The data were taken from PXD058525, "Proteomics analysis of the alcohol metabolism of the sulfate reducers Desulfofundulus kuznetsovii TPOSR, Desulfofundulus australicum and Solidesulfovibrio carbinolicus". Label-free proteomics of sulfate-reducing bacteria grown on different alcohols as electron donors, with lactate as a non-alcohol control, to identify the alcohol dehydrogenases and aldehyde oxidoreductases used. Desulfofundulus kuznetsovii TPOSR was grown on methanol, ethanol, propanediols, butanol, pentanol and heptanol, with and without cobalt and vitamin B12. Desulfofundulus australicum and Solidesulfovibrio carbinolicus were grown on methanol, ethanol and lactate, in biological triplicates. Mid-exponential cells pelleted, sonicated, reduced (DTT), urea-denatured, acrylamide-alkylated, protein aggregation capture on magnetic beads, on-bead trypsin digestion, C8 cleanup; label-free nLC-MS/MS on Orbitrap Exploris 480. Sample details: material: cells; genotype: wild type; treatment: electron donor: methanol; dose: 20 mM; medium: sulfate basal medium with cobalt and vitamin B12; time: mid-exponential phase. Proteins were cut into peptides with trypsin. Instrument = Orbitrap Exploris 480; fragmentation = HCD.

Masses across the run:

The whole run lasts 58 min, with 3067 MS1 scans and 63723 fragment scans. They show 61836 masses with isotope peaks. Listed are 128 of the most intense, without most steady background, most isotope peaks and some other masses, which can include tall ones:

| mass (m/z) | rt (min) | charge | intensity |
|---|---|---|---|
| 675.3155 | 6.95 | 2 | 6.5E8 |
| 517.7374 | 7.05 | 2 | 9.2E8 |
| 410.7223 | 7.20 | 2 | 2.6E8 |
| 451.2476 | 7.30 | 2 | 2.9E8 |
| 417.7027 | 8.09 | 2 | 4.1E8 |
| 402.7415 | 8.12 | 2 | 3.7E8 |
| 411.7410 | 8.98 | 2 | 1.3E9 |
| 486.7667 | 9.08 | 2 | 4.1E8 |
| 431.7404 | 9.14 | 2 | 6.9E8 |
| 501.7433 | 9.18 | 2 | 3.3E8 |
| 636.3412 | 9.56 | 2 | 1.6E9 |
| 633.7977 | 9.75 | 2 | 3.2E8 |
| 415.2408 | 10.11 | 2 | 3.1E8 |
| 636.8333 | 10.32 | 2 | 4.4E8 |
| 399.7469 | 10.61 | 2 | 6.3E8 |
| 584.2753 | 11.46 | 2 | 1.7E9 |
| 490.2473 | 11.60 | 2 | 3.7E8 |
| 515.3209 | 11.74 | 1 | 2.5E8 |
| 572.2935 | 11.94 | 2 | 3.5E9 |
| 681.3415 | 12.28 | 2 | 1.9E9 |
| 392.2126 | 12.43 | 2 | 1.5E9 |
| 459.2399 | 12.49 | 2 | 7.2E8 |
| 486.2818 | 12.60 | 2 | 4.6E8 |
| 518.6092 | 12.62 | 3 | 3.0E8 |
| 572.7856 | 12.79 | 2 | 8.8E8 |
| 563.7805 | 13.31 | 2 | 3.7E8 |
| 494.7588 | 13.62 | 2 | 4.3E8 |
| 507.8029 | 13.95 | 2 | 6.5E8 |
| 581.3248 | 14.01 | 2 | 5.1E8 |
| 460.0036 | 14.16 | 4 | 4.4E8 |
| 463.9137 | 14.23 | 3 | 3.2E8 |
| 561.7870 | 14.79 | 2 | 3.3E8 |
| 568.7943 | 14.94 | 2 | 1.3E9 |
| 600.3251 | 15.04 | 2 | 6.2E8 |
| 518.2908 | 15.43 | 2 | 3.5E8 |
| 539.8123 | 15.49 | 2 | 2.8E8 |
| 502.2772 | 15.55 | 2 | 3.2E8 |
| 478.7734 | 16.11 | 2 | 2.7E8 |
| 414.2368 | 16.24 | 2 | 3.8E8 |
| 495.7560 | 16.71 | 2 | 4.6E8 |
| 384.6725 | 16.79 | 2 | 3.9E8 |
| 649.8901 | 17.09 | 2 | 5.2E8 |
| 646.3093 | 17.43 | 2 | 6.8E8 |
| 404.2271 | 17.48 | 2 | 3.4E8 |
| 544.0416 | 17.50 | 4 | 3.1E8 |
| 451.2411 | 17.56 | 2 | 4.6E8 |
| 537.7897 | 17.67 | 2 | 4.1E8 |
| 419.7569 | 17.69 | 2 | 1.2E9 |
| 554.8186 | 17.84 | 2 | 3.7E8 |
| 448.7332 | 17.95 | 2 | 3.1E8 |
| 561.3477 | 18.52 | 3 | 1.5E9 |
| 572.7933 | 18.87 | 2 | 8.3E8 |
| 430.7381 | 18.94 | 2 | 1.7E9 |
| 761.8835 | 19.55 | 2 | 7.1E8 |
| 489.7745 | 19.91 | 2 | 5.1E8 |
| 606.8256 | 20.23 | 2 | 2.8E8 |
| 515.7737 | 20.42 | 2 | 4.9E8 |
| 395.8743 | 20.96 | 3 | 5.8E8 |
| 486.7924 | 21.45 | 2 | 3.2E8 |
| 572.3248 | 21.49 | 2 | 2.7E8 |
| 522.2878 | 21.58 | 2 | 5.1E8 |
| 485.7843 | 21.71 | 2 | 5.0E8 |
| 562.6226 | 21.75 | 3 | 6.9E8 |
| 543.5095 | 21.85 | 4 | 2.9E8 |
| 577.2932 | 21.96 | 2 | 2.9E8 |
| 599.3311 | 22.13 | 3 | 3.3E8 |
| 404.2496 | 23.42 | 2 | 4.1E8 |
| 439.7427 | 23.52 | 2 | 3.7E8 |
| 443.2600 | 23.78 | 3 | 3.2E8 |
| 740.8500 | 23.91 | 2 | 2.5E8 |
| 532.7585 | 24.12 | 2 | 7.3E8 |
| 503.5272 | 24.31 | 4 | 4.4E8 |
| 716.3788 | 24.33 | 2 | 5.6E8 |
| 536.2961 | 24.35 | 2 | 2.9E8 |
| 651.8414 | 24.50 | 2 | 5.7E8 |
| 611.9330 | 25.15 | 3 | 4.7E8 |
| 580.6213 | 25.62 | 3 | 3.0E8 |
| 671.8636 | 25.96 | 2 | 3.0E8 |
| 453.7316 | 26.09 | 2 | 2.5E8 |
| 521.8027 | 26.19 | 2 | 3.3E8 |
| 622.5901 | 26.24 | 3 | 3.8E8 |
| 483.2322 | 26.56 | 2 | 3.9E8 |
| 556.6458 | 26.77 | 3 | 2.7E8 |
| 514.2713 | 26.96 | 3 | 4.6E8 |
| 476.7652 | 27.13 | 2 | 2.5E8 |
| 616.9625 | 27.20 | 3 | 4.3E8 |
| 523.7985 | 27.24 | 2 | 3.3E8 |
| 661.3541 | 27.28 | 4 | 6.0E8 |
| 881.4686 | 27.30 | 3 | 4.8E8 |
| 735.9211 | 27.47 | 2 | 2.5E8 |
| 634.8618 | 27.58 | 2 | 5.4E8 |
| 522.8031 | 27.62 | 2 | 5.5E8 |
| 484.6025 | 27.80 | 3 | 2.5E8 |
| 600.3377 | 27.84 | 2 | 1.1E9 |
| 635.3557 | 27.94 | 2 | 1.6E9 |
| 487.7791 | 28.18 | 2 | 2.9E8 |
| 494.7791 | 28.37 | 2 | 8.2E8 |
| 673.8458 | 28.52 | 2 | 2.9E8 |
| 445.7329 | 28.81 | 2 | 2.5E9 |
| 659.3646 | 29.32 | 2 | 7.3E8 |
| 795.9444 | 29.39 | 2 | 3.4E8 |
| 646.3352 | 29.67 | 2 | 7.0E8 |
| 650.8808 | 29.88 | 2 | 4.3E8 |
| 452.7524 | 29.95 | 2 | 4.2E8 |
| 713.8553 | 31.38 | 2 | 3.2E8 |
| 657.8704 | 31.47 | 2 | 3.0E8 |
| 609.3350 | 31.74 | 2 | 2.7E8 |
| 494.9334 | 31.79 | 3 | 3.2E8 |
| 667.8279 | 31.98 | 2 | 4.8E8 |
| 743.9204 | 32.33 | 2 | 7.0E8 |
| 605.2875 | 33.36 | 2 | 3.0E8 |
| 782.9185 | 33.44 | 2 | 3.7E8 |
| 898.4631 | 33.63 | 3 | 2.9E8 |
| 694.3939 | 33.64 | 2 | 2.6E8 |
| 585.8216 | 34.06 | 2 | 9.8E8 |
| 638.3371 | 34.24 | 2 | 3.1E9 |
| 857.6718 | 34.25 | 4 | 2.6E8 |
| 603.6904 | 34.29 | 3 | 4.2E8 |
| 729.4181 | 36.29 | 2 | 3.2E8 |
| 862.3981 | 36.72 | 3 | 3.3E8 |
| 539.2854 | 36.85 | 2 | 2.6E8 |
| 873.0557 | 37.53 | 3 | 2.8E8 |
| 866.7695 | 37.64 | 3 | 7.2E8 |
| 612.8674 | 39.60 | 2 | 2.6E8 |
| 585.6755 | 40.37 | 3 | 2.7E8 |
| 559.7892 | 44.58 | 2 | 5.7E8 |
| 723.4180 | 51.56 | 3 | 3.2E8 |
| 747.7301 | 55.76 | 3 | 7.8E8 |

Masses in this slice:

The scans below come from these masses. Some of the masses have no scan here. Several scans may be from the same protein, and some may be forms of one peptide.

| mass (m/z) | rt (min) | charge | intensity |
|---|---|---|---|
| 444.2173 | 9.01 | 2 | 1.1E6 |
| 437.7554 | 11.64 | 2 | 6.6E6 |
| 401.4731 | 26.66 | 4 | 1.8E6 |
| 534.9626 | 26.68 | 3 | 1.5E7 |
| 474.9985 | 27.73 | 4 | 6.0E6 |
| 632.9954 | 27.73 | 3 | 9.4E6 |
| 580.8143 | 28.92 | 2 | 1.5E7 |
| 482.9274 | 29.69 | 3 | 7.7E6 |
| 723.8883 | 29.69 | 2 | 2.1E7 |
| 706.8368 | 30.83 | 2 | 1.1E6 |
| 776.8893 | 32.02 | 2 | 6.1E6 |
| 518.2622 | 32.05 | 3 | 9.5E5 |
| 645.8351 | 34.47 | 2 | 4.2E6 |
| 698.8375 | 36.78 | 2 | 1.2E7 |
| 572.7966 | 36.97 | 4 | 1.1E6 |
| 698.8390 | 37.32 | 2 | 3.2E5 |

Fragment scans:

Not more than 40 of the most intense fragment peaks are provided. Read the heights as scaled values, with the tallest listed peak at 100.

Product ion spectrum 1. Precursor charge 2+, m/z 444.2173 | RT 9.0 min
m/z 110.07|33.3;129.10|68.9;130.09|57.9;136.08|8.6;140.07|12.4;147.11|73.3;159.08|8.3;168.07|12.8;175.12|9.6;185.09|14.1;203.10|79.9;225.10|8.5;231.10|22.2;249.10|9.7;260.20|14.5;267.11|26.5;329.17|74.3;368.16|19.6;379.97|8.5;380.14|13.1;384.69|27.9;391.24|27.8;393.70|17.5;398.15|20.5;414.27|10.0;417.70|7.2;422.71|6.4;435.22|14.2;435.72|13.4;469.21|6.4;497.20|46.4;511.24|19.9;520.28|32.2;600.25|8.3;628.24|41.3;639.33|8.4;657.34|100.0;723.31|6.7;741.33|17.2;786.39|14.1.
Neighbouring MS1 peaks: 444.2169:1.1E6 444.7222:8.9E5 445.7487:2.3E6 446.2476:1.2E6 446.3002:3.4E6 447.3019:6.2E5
Best match: TEHEMLK
Confidence: good
Protein: DNA-directed RNA polymerase subunit alpha (rpoA, A0A4P6HMG9, Solidesulfovibrio carbinolicus)
Fragment matches:
147.11  y1
260.20  y2
391.24  y3
520.28  y4
657.34  y5
329.17  y5++
786.39  y6
393.70  y6++
231.10  b2
368.16  b3
497.20  b4
628.24  b5
741.33  b6
129.10  y1-H2O
130.09  y1-NH3
639.33  y5-H2O
384.69  y6-H2O++
723.31  b6-H2O
203.10  a2
469.21  a4
600.25  a5
435.22  prec-H2O++
249.10  internal-EH-H2O
267.11  internal-EH
380.14  internal-HEM-H2O
398.15  internal-HEM
511.24  internal-HEML
110.07  immonium H

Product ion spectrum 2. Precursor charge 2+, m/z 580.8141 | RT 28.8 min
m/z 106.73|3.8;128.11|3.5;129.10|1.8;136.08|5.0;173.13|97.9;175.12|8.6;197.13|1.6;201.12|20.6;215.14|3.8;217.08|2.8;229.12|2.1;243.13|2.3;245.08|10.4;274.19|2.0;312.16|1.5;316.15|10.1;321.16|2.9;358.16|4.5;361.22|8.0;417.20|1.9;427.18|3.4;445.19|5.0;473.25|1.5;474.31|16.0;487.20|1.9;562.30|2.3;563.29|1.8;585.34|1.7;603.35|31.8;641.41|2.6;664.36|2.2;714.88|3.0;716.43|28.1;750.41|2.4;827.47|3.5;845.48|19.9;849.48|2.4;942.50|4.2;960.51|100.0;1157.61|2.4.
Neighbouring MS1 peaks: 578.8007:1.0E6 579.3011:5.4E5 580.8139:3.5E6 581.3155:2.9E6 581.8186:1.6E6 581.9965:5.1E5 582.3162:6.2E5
Best match: SIDELELSVR
Confidence: firm
Protein: DNA-directed RNA polymerase subunit alpha (rpoA, A0A4P6HMG9, Solidesulfovibrio carbinolicus)
Fragment matches:
175.12  y1
274.19  y2
361.22  y3
474.31  y4
603.35  y5
716.43  y6
845.48  y7
960.51  y8
201.12  b2
316.15  b3
445.19  b4
585.34  y5-H2O
827.47  y7-H2O
942.50  y8-H2O
427.18  b4-H2O
173.13  a2
417.20  a4
215.14  internal-EL-CO
217.08  internal-DE-CO
229.12  internal-ID
243.13  internal-EL
245.08  internal-DE
358.16  internal-IDE
487.20  internal-DELE

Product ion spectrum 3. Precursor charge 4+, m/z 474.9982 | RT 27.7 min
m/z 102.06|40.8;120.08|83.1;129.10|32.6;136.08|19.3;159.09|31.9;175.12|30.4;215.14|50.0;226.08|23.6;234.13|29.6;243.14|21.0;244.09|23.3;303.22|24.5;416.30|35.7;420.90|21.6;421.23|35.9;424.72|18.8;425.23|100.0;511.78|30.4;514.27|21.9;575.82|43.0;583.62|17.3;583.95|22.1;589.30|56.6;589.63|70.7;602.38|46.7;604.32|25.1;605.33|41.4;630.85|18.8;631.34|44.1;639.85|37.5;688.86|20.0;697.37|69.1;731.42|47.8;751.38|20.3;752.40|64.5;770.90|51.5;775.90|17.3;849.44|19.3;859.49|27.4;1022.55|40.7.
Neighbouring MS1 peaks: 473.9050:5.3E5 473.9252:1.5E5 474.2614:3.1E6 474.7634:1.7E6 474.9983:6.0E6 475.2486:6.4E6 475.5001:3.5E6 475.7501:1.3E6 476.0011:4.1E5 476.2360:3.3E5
Best match: IENFDQKYQEWLKR
Confidence: firm
Protein: DNA-directed RNA polymerase subunit alpha (rpoA, A0A4P6HMG9, Solidesulfovibrio carbinolicus)
Fragment matches:
175.12  y1
303.22  y2
416.30  y3
602.38  y4
731.42  y5
859.49  y6
1022.55  y7
511.78  y7++
575.82  y8++
639.85  y9++
697.37  y10++
770.90  y11++
514.27  y11+++
243.14  b2
630.85  y9-H2O++
631.34  y9-NH3++
688.86  y10-NH3++
215.14  a2
226.08  internal-EN-H2O
244.09  internal-EN
102.06  immonium E
120.08  immonium F
136.08  immonium Y
159.09  immonium W

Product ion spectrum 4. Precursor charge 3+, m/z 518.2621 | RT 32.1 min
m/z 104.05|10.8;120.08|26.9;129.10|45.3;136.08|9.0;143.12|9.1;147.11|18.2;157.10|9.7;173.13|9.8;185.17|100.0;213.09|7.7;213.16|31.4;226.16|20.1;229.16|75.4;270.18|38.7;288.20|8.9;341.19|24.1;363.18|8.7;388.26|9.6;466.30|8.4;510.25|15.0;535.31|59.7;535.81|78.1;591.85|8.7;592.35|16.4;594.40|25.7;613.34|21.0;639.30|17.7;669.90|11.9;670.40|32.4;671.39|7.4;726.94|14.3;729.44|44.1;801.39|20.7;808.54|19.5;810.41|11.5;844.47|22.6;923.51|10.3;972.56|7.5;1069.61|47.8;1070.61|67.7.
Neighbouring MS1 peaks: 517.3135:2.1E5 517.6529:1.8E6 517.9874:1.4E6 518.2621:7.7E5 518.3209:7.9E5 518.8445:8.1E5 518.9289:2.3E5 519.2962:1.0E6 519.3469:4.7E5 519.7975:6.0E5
Best match: RVLEDMGLEFGMR
Confidence: good
Protein: DNA-directed RNA polymerase subunit alpha (rpoA, A0A4P6HMG9, Solidesulfovibrio carbinolicus)
Fragment matches:
363.18  y3
510.25  y4
639.30  y5
613.34  b5
801.39  b7
104.05  immonium M
120.08  immonium F
Probable co-eluting peptide: VLGVIPKDPLMGAIK/3 at m/z 517.65, with y1 147.11, b2 213.16, b3 270.18, y4 388.26, y7 729.44, y9 972.56, y10 1069.61

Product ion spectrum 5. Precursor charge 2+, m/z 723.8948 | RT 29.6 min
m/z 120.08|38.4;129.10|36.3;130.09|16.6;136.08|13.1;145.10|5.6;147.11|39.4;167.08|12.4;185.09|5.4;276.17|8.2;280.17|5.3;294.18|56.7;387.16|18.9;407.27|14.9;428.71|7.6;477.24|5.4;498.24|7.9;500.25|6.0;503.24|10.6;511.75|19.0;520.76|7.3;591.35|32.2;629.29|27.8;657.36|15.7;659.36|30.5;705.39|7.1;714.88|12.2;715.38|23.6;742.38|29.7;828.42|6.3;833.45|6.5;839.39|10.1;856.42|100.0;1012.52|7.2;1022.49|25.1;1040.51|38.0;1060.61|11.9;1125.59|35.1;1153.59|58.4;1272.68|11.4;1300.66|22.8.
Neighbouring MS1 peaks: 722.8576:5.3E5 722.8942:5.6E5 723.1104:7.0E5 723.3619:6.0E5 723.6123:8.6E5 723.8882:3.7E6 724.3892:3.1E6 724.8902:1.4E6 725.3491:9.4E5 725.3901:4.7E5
Best match: RDDIELNPSLFK
Confidence: good
Protein: DNA-directed RNA polymerase subunit alpha (rpoA, A0A4P6HMG9, Solidesulfovibrio carbinolicus)
Fragment matches:
147.11  y1
294.18  y2
407.27  y3
591.35  y5
1060.61  y9
387.16  b3
500.25  b4
629.29  b5
742.38  b6
856.42  b7
428.71  b7++
477.24  b8++
1040.51  b9
520.76  b9++
1153.59  b10
1300.66  b11
129.10  y1-H2O
130.09  y1-NH3
276.17  y2-H2O
839.39  b7-NH3
1022.49  b9-H2O
511.75  b9-H2O++
828.42  a7
1125.59  a10
714.88  prec-H2O++
715.38  prec-NH3++
167.08  internal-PS-H2O
185.09  internal-PS
120.08  immonium F

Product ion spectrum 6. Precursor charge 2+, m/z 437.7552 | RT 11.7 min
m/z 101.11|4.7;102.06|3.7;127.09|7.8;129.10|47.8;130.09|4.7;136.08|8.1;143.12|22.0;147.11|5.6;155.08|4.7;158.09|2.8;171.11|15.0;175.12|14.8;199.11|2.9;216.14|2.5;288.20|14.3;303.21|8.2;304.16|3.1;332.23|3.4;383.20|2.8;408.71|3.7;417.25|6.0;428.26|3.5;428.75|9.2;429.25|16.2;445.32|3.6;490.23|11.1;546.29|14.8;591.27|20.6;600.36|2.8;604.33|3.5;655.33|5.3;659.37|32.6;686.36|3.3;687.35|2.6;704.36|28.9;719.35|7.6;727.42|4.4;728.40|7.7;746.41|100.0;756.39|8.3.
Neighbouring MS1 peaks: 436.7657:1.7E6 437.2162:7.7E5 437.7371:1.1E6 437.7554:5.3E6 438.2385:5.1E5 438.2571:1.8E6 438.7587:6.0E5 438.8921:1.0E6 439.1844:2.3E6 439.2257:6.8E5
Best match: KSLEEIR
Confidence: firm
Protein: DNA-directed RNA polymerase subunit alpha (rpoA, A0A4P6HMG9, Solidesulfovibrio carbinolicus)
Fragment matches:
175.12  y1
288.20  y2
417.25  y3
546.29  y4
659.37  y5
746.41  y6
216.14  b2
158.09  y1-NH3
728.40  y6-H2O
199.11  b2-NH3
101.11  a1
428.75  prec-H2O++
429.25  prec-NH3++
102.06  immonium E

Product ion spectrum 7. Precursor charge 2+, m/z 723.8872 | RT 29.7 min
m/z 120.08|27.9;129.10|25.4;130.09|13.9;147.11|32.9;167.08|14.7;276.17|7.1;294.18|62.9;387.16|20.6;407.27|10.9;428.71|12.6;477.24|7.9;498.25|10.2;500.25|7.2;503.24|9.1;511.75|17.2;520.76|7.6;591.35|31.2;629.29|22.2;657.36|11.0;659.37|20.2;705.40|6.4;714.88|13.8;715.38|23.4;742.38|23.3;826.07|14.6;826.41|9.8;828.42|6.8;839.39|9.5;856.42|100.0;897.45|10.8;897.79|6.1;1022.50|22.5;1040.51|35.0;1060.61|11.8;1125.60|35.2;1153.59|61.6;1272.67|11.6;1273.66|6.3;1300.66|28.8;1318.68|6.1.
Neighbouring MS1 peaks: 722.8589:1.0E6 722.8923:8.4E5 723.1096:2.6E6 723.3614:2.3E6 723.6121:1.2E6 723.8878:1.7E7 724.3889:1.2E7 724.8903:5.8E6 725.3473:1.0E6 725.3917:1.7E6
Same precursor as scan 5 and at about the same time. Shared peaks include that scan's b9++, b10, b11, y1, y2, y3, y5 and y9.
Best match: RDDIELNPSLFK
Confidence: firm
Protein: DNA-directed RNA polymerase subunit alpha (rpoA, A0A4P6HMG9, Solidesulfovibrio carbinolicus)
Fragment matches:
147.11  y1
294.18  y2
407.27  y3
591.35  y5
705.40  y6
1060.61  y9
387.16  b3
500.25  b4
629.29  b5
742.38  b6
856.42  b7
428.71  b7++
477.24  b8++
1040.51  b9
520.76  b9++
1153.59  b10
1300.66  b11
129.10  y1-H2O
130.09  y1-NH3
276.17  y2-H2O
839.39  b7-NH3
1022.50  b9-H2O
511.75  b9-H2O++
828.42  a7
1125.60  a10
714.88  prec-H2O++
715.38  prec-NH3++
120.08  immonium F

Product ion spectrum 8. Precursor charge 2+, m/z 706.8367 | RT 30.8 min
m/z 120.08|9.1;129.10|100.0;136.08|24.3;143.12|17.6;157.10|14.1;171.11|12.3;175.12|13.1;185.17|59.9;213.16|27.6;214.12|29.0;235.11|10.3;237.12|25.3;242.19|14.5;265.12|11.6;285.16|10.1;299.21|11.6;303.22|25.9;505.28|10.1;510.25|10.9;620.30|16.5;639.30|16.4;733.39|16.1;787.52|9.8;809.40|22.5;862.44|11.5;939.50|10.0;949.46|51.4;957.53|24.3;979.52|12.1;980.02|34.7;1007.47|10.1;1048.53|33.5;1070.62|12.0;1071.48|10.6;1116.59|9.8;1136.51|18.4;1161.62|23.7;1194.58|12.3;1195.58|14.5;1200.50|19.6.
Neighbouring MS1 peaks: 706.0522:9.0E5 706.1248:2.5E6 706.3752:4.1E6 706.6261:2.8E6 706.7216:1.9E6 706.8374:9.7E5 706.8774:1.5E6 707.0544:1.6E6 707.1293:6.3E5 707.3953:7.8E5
Best match: VLEDM(+15.99)GLEFGMR
Confidence: good
Protein: DNA-directed RNA polymerase subunit alpha (rpoA, A0A4P6HMG9, Solidesulfovibrio carbinolicus)
Fragment matches:
175.12  y1
510.25  y4
639.30  y5
809.40  y7
1071.48  y9
1200.50  y10
213.16  b2
1007.47  y9-CH4SO
1136.51  y10-CH4SO
185.17  a2
120.08  immonium F

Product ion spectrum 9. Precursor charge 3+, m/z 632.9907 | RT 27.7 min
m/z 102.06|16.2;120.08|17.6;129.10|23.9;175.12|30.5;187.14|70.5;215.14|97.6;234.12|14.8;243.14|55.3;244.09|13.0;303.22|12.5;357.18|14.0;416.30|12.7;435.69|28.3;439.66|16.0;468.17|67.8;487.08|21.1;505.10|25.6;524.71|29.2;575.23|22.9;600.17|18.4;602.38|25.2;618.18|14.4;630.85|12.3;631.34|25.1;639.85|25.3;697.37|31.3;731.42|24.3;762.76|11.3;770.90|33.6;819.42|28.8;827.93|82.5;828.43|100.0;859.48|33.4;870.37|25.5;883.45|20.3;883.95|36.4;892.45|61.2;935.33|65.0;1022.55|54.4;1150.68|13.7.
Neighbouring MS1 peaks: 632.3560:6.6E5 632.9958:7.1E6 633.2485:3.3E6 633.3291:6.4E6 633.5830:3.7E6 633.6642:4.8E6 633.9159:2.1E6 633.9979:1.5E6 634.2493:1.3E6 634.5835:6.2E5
Same neutral mass as scan 3, in a different charge state and at about the same time. Shared peaks include that scan's y3, y4, y5, y6, y7, y9++, y10++ and y11++.
Best match: IENFDQKYQEWLKR
Confidence: good
Protein: DNA-directed RNA polymerase subunit alpha (rpoA, A0A4P6HMG9, Solidesulfovibrio carbinolicus)
Fragment matches:
175.12  y1
303.22  y2
416.30  y3
602.38  y4
731.42  y5
859.48  y6
1022.55  y7
639.85  y9++
697.37  y10++
770.90  y11++
827.93  y12++
892.45  y13++
243.14  b2
357.18  b3
630.85  y9-H2O++
631.34  y9-NH3++
883.45  y13-H2O++
215.14  a2
244.09  internal-EN
102.06  immonium E
120.08  immonium F
828.43  y12++ isotope
883.95  y13-H2O++ isotope

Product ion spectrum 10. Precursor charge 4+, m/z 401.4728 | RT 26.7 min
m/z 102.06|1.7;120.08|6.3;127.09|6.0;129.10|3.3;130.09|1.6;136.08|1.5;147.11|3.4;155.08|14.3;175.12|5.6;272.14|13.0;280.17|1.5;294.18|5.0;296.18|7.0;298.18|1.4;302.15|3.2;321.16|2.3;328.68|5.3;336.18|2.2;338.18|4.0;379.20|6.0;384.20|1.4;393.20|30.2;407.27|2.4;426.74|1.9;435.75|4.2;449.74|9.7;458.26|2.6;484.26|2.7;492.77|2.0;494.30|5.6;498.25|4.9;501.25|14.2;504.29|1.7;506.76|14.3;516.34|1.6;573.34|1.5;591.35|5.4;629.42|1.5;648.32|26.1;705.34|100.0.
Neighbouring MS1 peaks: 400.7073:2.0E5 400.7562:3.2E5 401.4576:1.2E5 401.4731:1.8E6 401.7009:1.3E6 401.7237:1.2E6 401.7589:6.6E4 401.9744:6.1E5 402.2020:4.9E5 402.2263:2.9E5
Against scan 5, this peptide measures about 156.09 Da heavier. Shared peaks include scan 5's y1, y2, y3 and y5. Shifted by that mass, divided by the ion's charge: scan 5's b7++ to 506.76 (b8++ here).
Best match: RRDDIELNPSLFK
Confidence: firm
Protein: DNA-directed RNA polymerase subunit alpha (rpoA, A0A4P6HMG9, Solidesulfovibrio carbinolicus)
Fragment matches:
147.11  y1
294.18  y2
407.27  y3
494.30  y4
591.35  y5
296.18  y5++
272.14  b4++
328.68  b5++
393.20  b6++
449.74  b7++
506.76  b8++
129.10  y1-H2O
130.09  y1-NH3
573.34  y5-H2O
384.20  b6-H2O++
498.25  b8-NH3++
280.17  internal-PSL-H2O
298.18  internal-PSL
102.06  immonium E
120.08  immonium F

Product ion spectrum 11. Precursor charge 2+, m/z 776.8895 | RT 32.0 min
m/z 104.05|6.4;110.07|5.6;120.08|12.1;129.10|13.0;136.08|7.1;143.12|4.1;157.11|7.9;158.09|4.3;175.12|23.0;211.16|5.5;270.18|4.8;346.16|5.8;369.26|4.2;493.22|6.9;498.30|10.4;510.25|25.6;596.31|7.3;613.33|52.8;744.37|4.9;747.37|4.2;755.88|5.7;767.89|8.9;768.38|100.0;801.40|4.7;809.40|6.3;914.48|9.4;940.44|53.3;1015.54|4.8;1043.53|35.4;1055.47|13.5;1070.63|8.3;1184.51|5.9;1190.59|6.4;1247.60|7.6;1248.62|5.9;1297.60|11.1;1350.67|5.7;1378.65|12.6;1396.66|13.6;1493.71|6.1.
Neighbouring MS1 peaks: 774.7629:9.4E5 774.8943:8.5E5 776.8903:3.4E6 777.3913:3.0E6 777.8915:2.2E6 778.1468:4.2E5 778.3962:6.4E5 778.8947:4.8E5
Same neutral mass as scan 4, in a different charge state and at about the same time. Recurring here: that scan's b5, b7 and y4.
Best match: RVLEDMGLEFGMR
Confidence: firm
Protein: DNA-directed RNA polymerase subunit alpha (rpoA, A0A4P6HMG9, Solidesulfovibrio carbinolicus)
Fragment matches:
175.12  y1
510.25  y4
809.40  y7
940.44  y8
1055.47  y9
1184.51  y10
1297.60  y11
1396.66  y12
369.26  b3
498.30  b4
613.33  b5
744.37  b6
801.40  b7
914.48  b8
1043.53  b9
1190.59  b10
1247.60  b11
1378.65  b12
157.11  y1-H2O
158.09  y1-NH3
346.16  y3-NH3
493.22  y4-NH3
596.31  b5-NH3
767.89  prec-H2O++
768.38  prec-NH3++
104.05  immonium M
120.08  immonium F

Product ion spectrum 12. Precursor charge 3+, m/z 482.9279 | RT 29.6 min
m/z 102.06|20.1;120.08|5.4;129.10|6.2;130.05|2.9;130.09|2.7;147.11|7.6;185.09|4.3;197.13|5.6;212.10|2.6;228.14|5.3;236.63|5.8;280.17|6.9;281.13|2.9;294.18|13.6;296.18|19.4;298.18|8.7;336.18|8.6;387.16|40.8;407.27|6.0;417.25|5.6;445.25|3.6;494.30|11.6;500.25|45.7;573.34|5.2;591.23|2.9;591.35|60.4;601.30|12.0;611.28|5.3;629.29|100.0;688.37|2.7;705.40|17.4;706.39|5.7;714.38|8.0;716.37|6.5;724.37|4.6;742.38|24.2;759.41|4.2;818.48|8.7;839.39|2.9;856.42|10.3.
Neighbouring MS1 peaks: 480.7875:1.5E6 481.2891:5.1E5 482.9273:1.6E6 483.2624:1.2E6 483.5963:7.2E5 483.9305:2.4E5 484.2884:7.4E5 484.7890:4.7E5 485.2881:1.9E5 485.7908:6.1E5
The same neutral mass as scan 7, at another charge and at about the same time. The peaks in common include scan 7's b5, b6, b7, y1, y2, y3, y5 and y6.
Best match: RDDIELNPSLFK
Confidence: firm
Protein: DNA-directed RNA polymerase subunit alpha (rpoA, A0A4P6HMG9, Solidesulfovibrio carbinolicus)
Fragment matches:
147.11  y1
294.18  y2
407.27  y3
494.30  y4
591.35  y5
296.18  y5++
705.40  y6
818.48  y7
387.16  b3
500.25  b4
629.29  b5
742.38  b6
856.42  b7
129.10  y1-H2O
130.09  y1-NH3
573.34  y5-H2O
688.37  y6-NH3
611.28  b5-H2O
724.37  b6-H2O
839.39  b7-NH3
601.30  a5
714.38  a6
185.09  internal-PS
212.10  internal-NP
228.14  internal-LN
280.17  internal-PSL-H2O
298.18  internal-PSL
445.25  internal-PSLF
102.06  immonium E
120.08  immonium F

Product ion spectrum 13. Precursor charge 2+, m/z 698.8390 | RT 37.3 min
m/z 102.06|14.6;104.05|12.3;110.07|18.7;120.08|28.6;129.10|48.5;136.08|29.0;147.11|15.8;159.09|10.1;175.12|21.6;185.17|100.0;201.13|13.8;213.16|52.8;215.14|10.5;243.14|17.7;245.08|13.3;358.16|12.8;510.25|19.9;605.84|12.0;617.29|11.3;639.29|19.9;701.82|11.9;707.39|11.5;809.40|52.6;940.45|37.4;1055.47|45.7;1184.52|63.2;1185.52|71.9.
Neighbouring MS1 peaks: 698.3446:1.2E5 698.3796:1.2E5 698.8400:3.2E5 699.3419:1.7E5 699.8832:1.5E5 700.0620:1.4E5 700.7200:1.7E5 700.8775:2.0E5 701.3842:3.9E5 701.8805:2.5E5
Relative to scan 8, this peptide measures about 16.00 Da lighter. Recurring here: that scan's b2, y1, y4, y5 and y7. Shifted by that mass: that scan's y9 to 1055.47, y10 to 1184.52.
Best match: VLEDMGLEFGMR
Confidence: firm
Protein: DNA-directed RNA polymerase subunit alpha (rpoA, A0A4P6HMG9, Solidesulfovibrio carbinolicus)
Fragment matches:
175.12  y1
510.25  y4
639.29  y5
809.40  y7
940.45  y8
1055.47  y9
1184.52  y10
213.16  b2
185.17  a2
215.14  internal-LE-CO
243.14  internal-LE
245.08  internal-ED
358.16  internal-LED
102.06  immonium E
104.05  immonium M
120.08  immonium F
1185.52  y10 isotope

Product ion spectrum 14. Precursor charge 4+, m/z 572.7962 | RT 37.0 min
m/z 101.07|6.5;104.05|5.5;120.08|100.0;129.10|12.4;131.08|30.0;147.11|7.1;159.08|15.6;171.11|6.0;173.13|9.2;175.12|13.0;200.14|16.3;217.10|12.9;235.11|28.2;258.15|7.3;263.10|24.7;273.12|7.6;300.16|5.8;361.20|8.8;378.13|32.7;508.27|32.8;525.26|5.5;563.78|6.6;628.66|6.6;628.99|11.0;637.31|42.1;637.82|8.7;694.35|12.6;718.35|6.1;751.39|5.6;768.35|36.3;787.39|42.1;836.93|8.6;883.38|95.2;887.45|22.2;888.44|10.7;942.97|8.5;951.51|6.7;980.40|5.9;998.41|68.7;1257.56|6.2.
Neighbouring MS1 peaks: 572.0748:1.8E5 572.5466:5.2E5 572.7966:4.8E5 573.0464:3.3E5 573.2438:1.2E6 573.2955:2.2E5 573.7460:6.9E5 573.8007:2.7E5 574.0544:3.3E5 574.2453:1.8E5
Best match: SANIQTVGELMQKTEHEMLK selected as M+1
Confidence: firm
Protein: DNA-directed RNA polymerase subunit alpha (rpoA, A0A4P6HMG9, Solidesulfovibrio carbinolicus)
Fragment matches:
147.11  y1
508.27  y8++
637.82  y10++
694.35  y11++
787.39  y13++
525.26  y13+++
836.93  y14++
887.45  y15++
159.08  b2
273.12  b3
751.39  b14++
129.10  y1-H2O
563.78  y9-NH3++
942.97  y16-NH3++
131.08  a2
258.15  internal-TVG
300.16  internal-GEL
101.07  immonium Q
104.05  immonium M

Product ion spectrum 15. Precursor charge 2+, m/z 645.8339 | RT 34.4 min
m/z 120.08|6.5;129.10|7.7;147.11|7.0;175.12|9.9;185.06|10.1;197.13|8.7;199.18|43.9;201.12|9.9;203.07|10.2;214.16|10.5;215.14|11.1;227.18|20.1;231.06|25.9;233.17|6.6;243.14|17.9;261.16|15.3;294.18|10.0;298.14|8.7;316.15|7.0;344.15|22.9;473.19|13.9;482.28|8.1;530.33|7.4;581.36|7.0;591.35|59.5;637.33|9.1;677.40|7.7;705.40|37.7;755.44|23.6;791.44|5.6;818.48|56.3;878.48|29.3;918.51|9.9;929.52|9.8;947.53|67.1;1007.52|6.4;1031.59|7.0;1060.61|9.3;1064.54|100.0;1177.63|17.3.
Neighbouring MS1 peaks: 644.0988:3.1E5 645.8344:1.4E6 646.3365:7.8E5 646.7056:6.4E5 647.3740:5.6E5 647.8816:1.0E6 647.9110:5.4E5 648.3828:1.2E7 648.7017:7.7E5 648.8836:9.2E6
Compared with scan 7, this peptide measures about 156.11 Da lighter. The peaks in common include scan 7's y1, y2, y5, y6 and y9. Shifted by that mass: that scan's b3 to 231.06 (b2 here), b4 to 344.15 (b3 here), b5 to 473.19 (b4 here).
Best match: DDIELNPSLFK
Confidence: firm
Protein: DNA-directed RNA polymerase subunit alpha (rpoA, A0A4P6HMG9, Solidesulfovibrio carbinolicus)
Fragment matches:
147.11  y1
294.18  y2
591.35  y5
705.40  y6
818.48  y7
947.53  y8
1060.61  y9
231.06  b2
344.15  b3
473.19  b4
129.10  y1-H2O
929.52  y8-H2O
203.07  a2
316.15  a3
201.12  internal-SL
215.14  internal-IE-CO
233.17  internal-LF-CO
243.14  internal-IE
261.16  internal-LF
120.08  immonium F
Probable co-eluting peptide: ILGESNFELLR/2 at m/z 645.86, with y1 175.12, b2 227.18, y4 530.33, y5 677.40, y7 878.48, y8 1007.52, y9 1064.54, y10 1177.63

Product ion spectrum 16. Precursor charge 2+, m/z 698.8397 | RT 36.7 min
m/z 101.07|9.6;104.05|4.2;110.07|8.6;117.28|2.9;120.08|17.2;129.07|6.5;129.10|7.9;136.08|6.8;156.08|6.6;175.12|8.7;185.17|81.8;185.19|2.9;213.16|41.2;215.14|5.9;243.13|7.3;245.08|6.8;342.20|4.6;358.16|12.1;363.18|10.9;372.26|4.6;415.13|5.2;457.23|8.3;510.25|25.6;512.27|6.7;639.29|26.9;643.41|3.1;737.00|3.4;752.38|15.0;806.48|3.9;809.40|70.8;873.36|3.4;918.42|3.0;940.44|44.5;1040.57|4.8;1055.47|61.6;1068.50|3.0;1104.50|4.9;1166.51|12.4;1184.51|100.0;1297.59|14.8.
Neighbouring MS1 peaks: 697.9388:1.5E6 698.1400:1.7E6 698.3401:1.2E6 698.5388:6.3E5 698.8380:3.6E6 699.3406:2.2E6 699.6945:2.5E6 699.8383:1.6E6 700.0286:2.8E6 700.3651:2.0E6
Same precursor as scan 13. Recurring here: that scan's b2, y1, y4, y5, y7, y8, y9 and y10.
Best match: VLEDMGLEFGMR
Confidence: firm
Protein: DNA-directed RNA polymerase subunit alpha (rpoA, A0A4P6HMG9, Solidesulfovibrio carbinolicus)
Fragment matches:
175.12  y1
363.18  y3
510.25  y4
639.29  y5
752.38  y6
809.40  y7
940.44  y8
1055.47  y9
1184.51  y10
1297.59  y11
213.16  b2
342.20  b3
457.23  b4
1166.51  y10-H2O
185.17  a2
215.14  internal-LE-CO
243.13  internal-LE
245.08  internal-ED
358.16  internal-LED
104.05  immonium M
120.08  immonium F

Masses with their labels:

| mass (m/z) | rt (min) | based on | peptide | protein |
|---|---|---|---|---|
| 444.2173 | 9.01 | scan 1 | TEHEMLK | rpoA |
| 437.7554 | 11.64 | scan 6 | KSLEEIR | rpoA |
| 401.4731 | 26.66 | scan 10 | RRDDIELNPSLFK | rpoA |
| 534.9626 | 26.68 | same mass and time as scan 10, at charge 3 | RRDDIELNPSLFK | rpoA |
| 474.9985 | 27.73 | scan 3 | IENFDQKYQEWLKR | rpoA |
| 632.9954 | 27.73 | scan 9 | IENFDQKYQEWLKR | rpoA |
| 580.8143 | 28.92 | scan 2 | SIDELELSVR | rpoA |
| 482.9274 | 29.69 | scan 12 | RDDIELNPSLFK | rpoA |
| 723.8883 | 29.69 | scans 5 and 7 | RDDIELNPSLFK | rpoA |
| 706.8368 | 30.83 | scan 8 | VLEDM(+15.99)GLEFGMR | rpoA |
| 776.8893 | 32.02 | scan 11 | RVLEDMGLEFGMR | rpoA |
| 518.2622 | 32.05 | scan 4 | RVLEDMGLEFGMR | rpoA |
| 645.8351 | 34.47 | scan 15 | DDIELNPSLFK | rpoA |
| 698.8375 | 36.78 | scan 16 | VLEDMGLEFGMR | rpoA |
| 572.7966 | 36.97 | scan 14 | SANIQTVGELMQKTEHEMLK selected as M+1 | rpoA |
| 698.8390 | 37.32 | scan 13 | VLEDMGLEFGMR | rpoA |

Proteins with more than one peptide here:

- Scans 1, 2, 3, 4, 5, 6, 7, 8, 9, 10, 11, 12, 13, 14, 15 and 16: 10 peptides of DNA-directed RNA polymerase subunit alpha (rpoA, A0A4P6HMG9, Solidesulfovibrio carbinolicus). These scans cover residues 253-275, 282-301 and 308-341 of its 347 residues.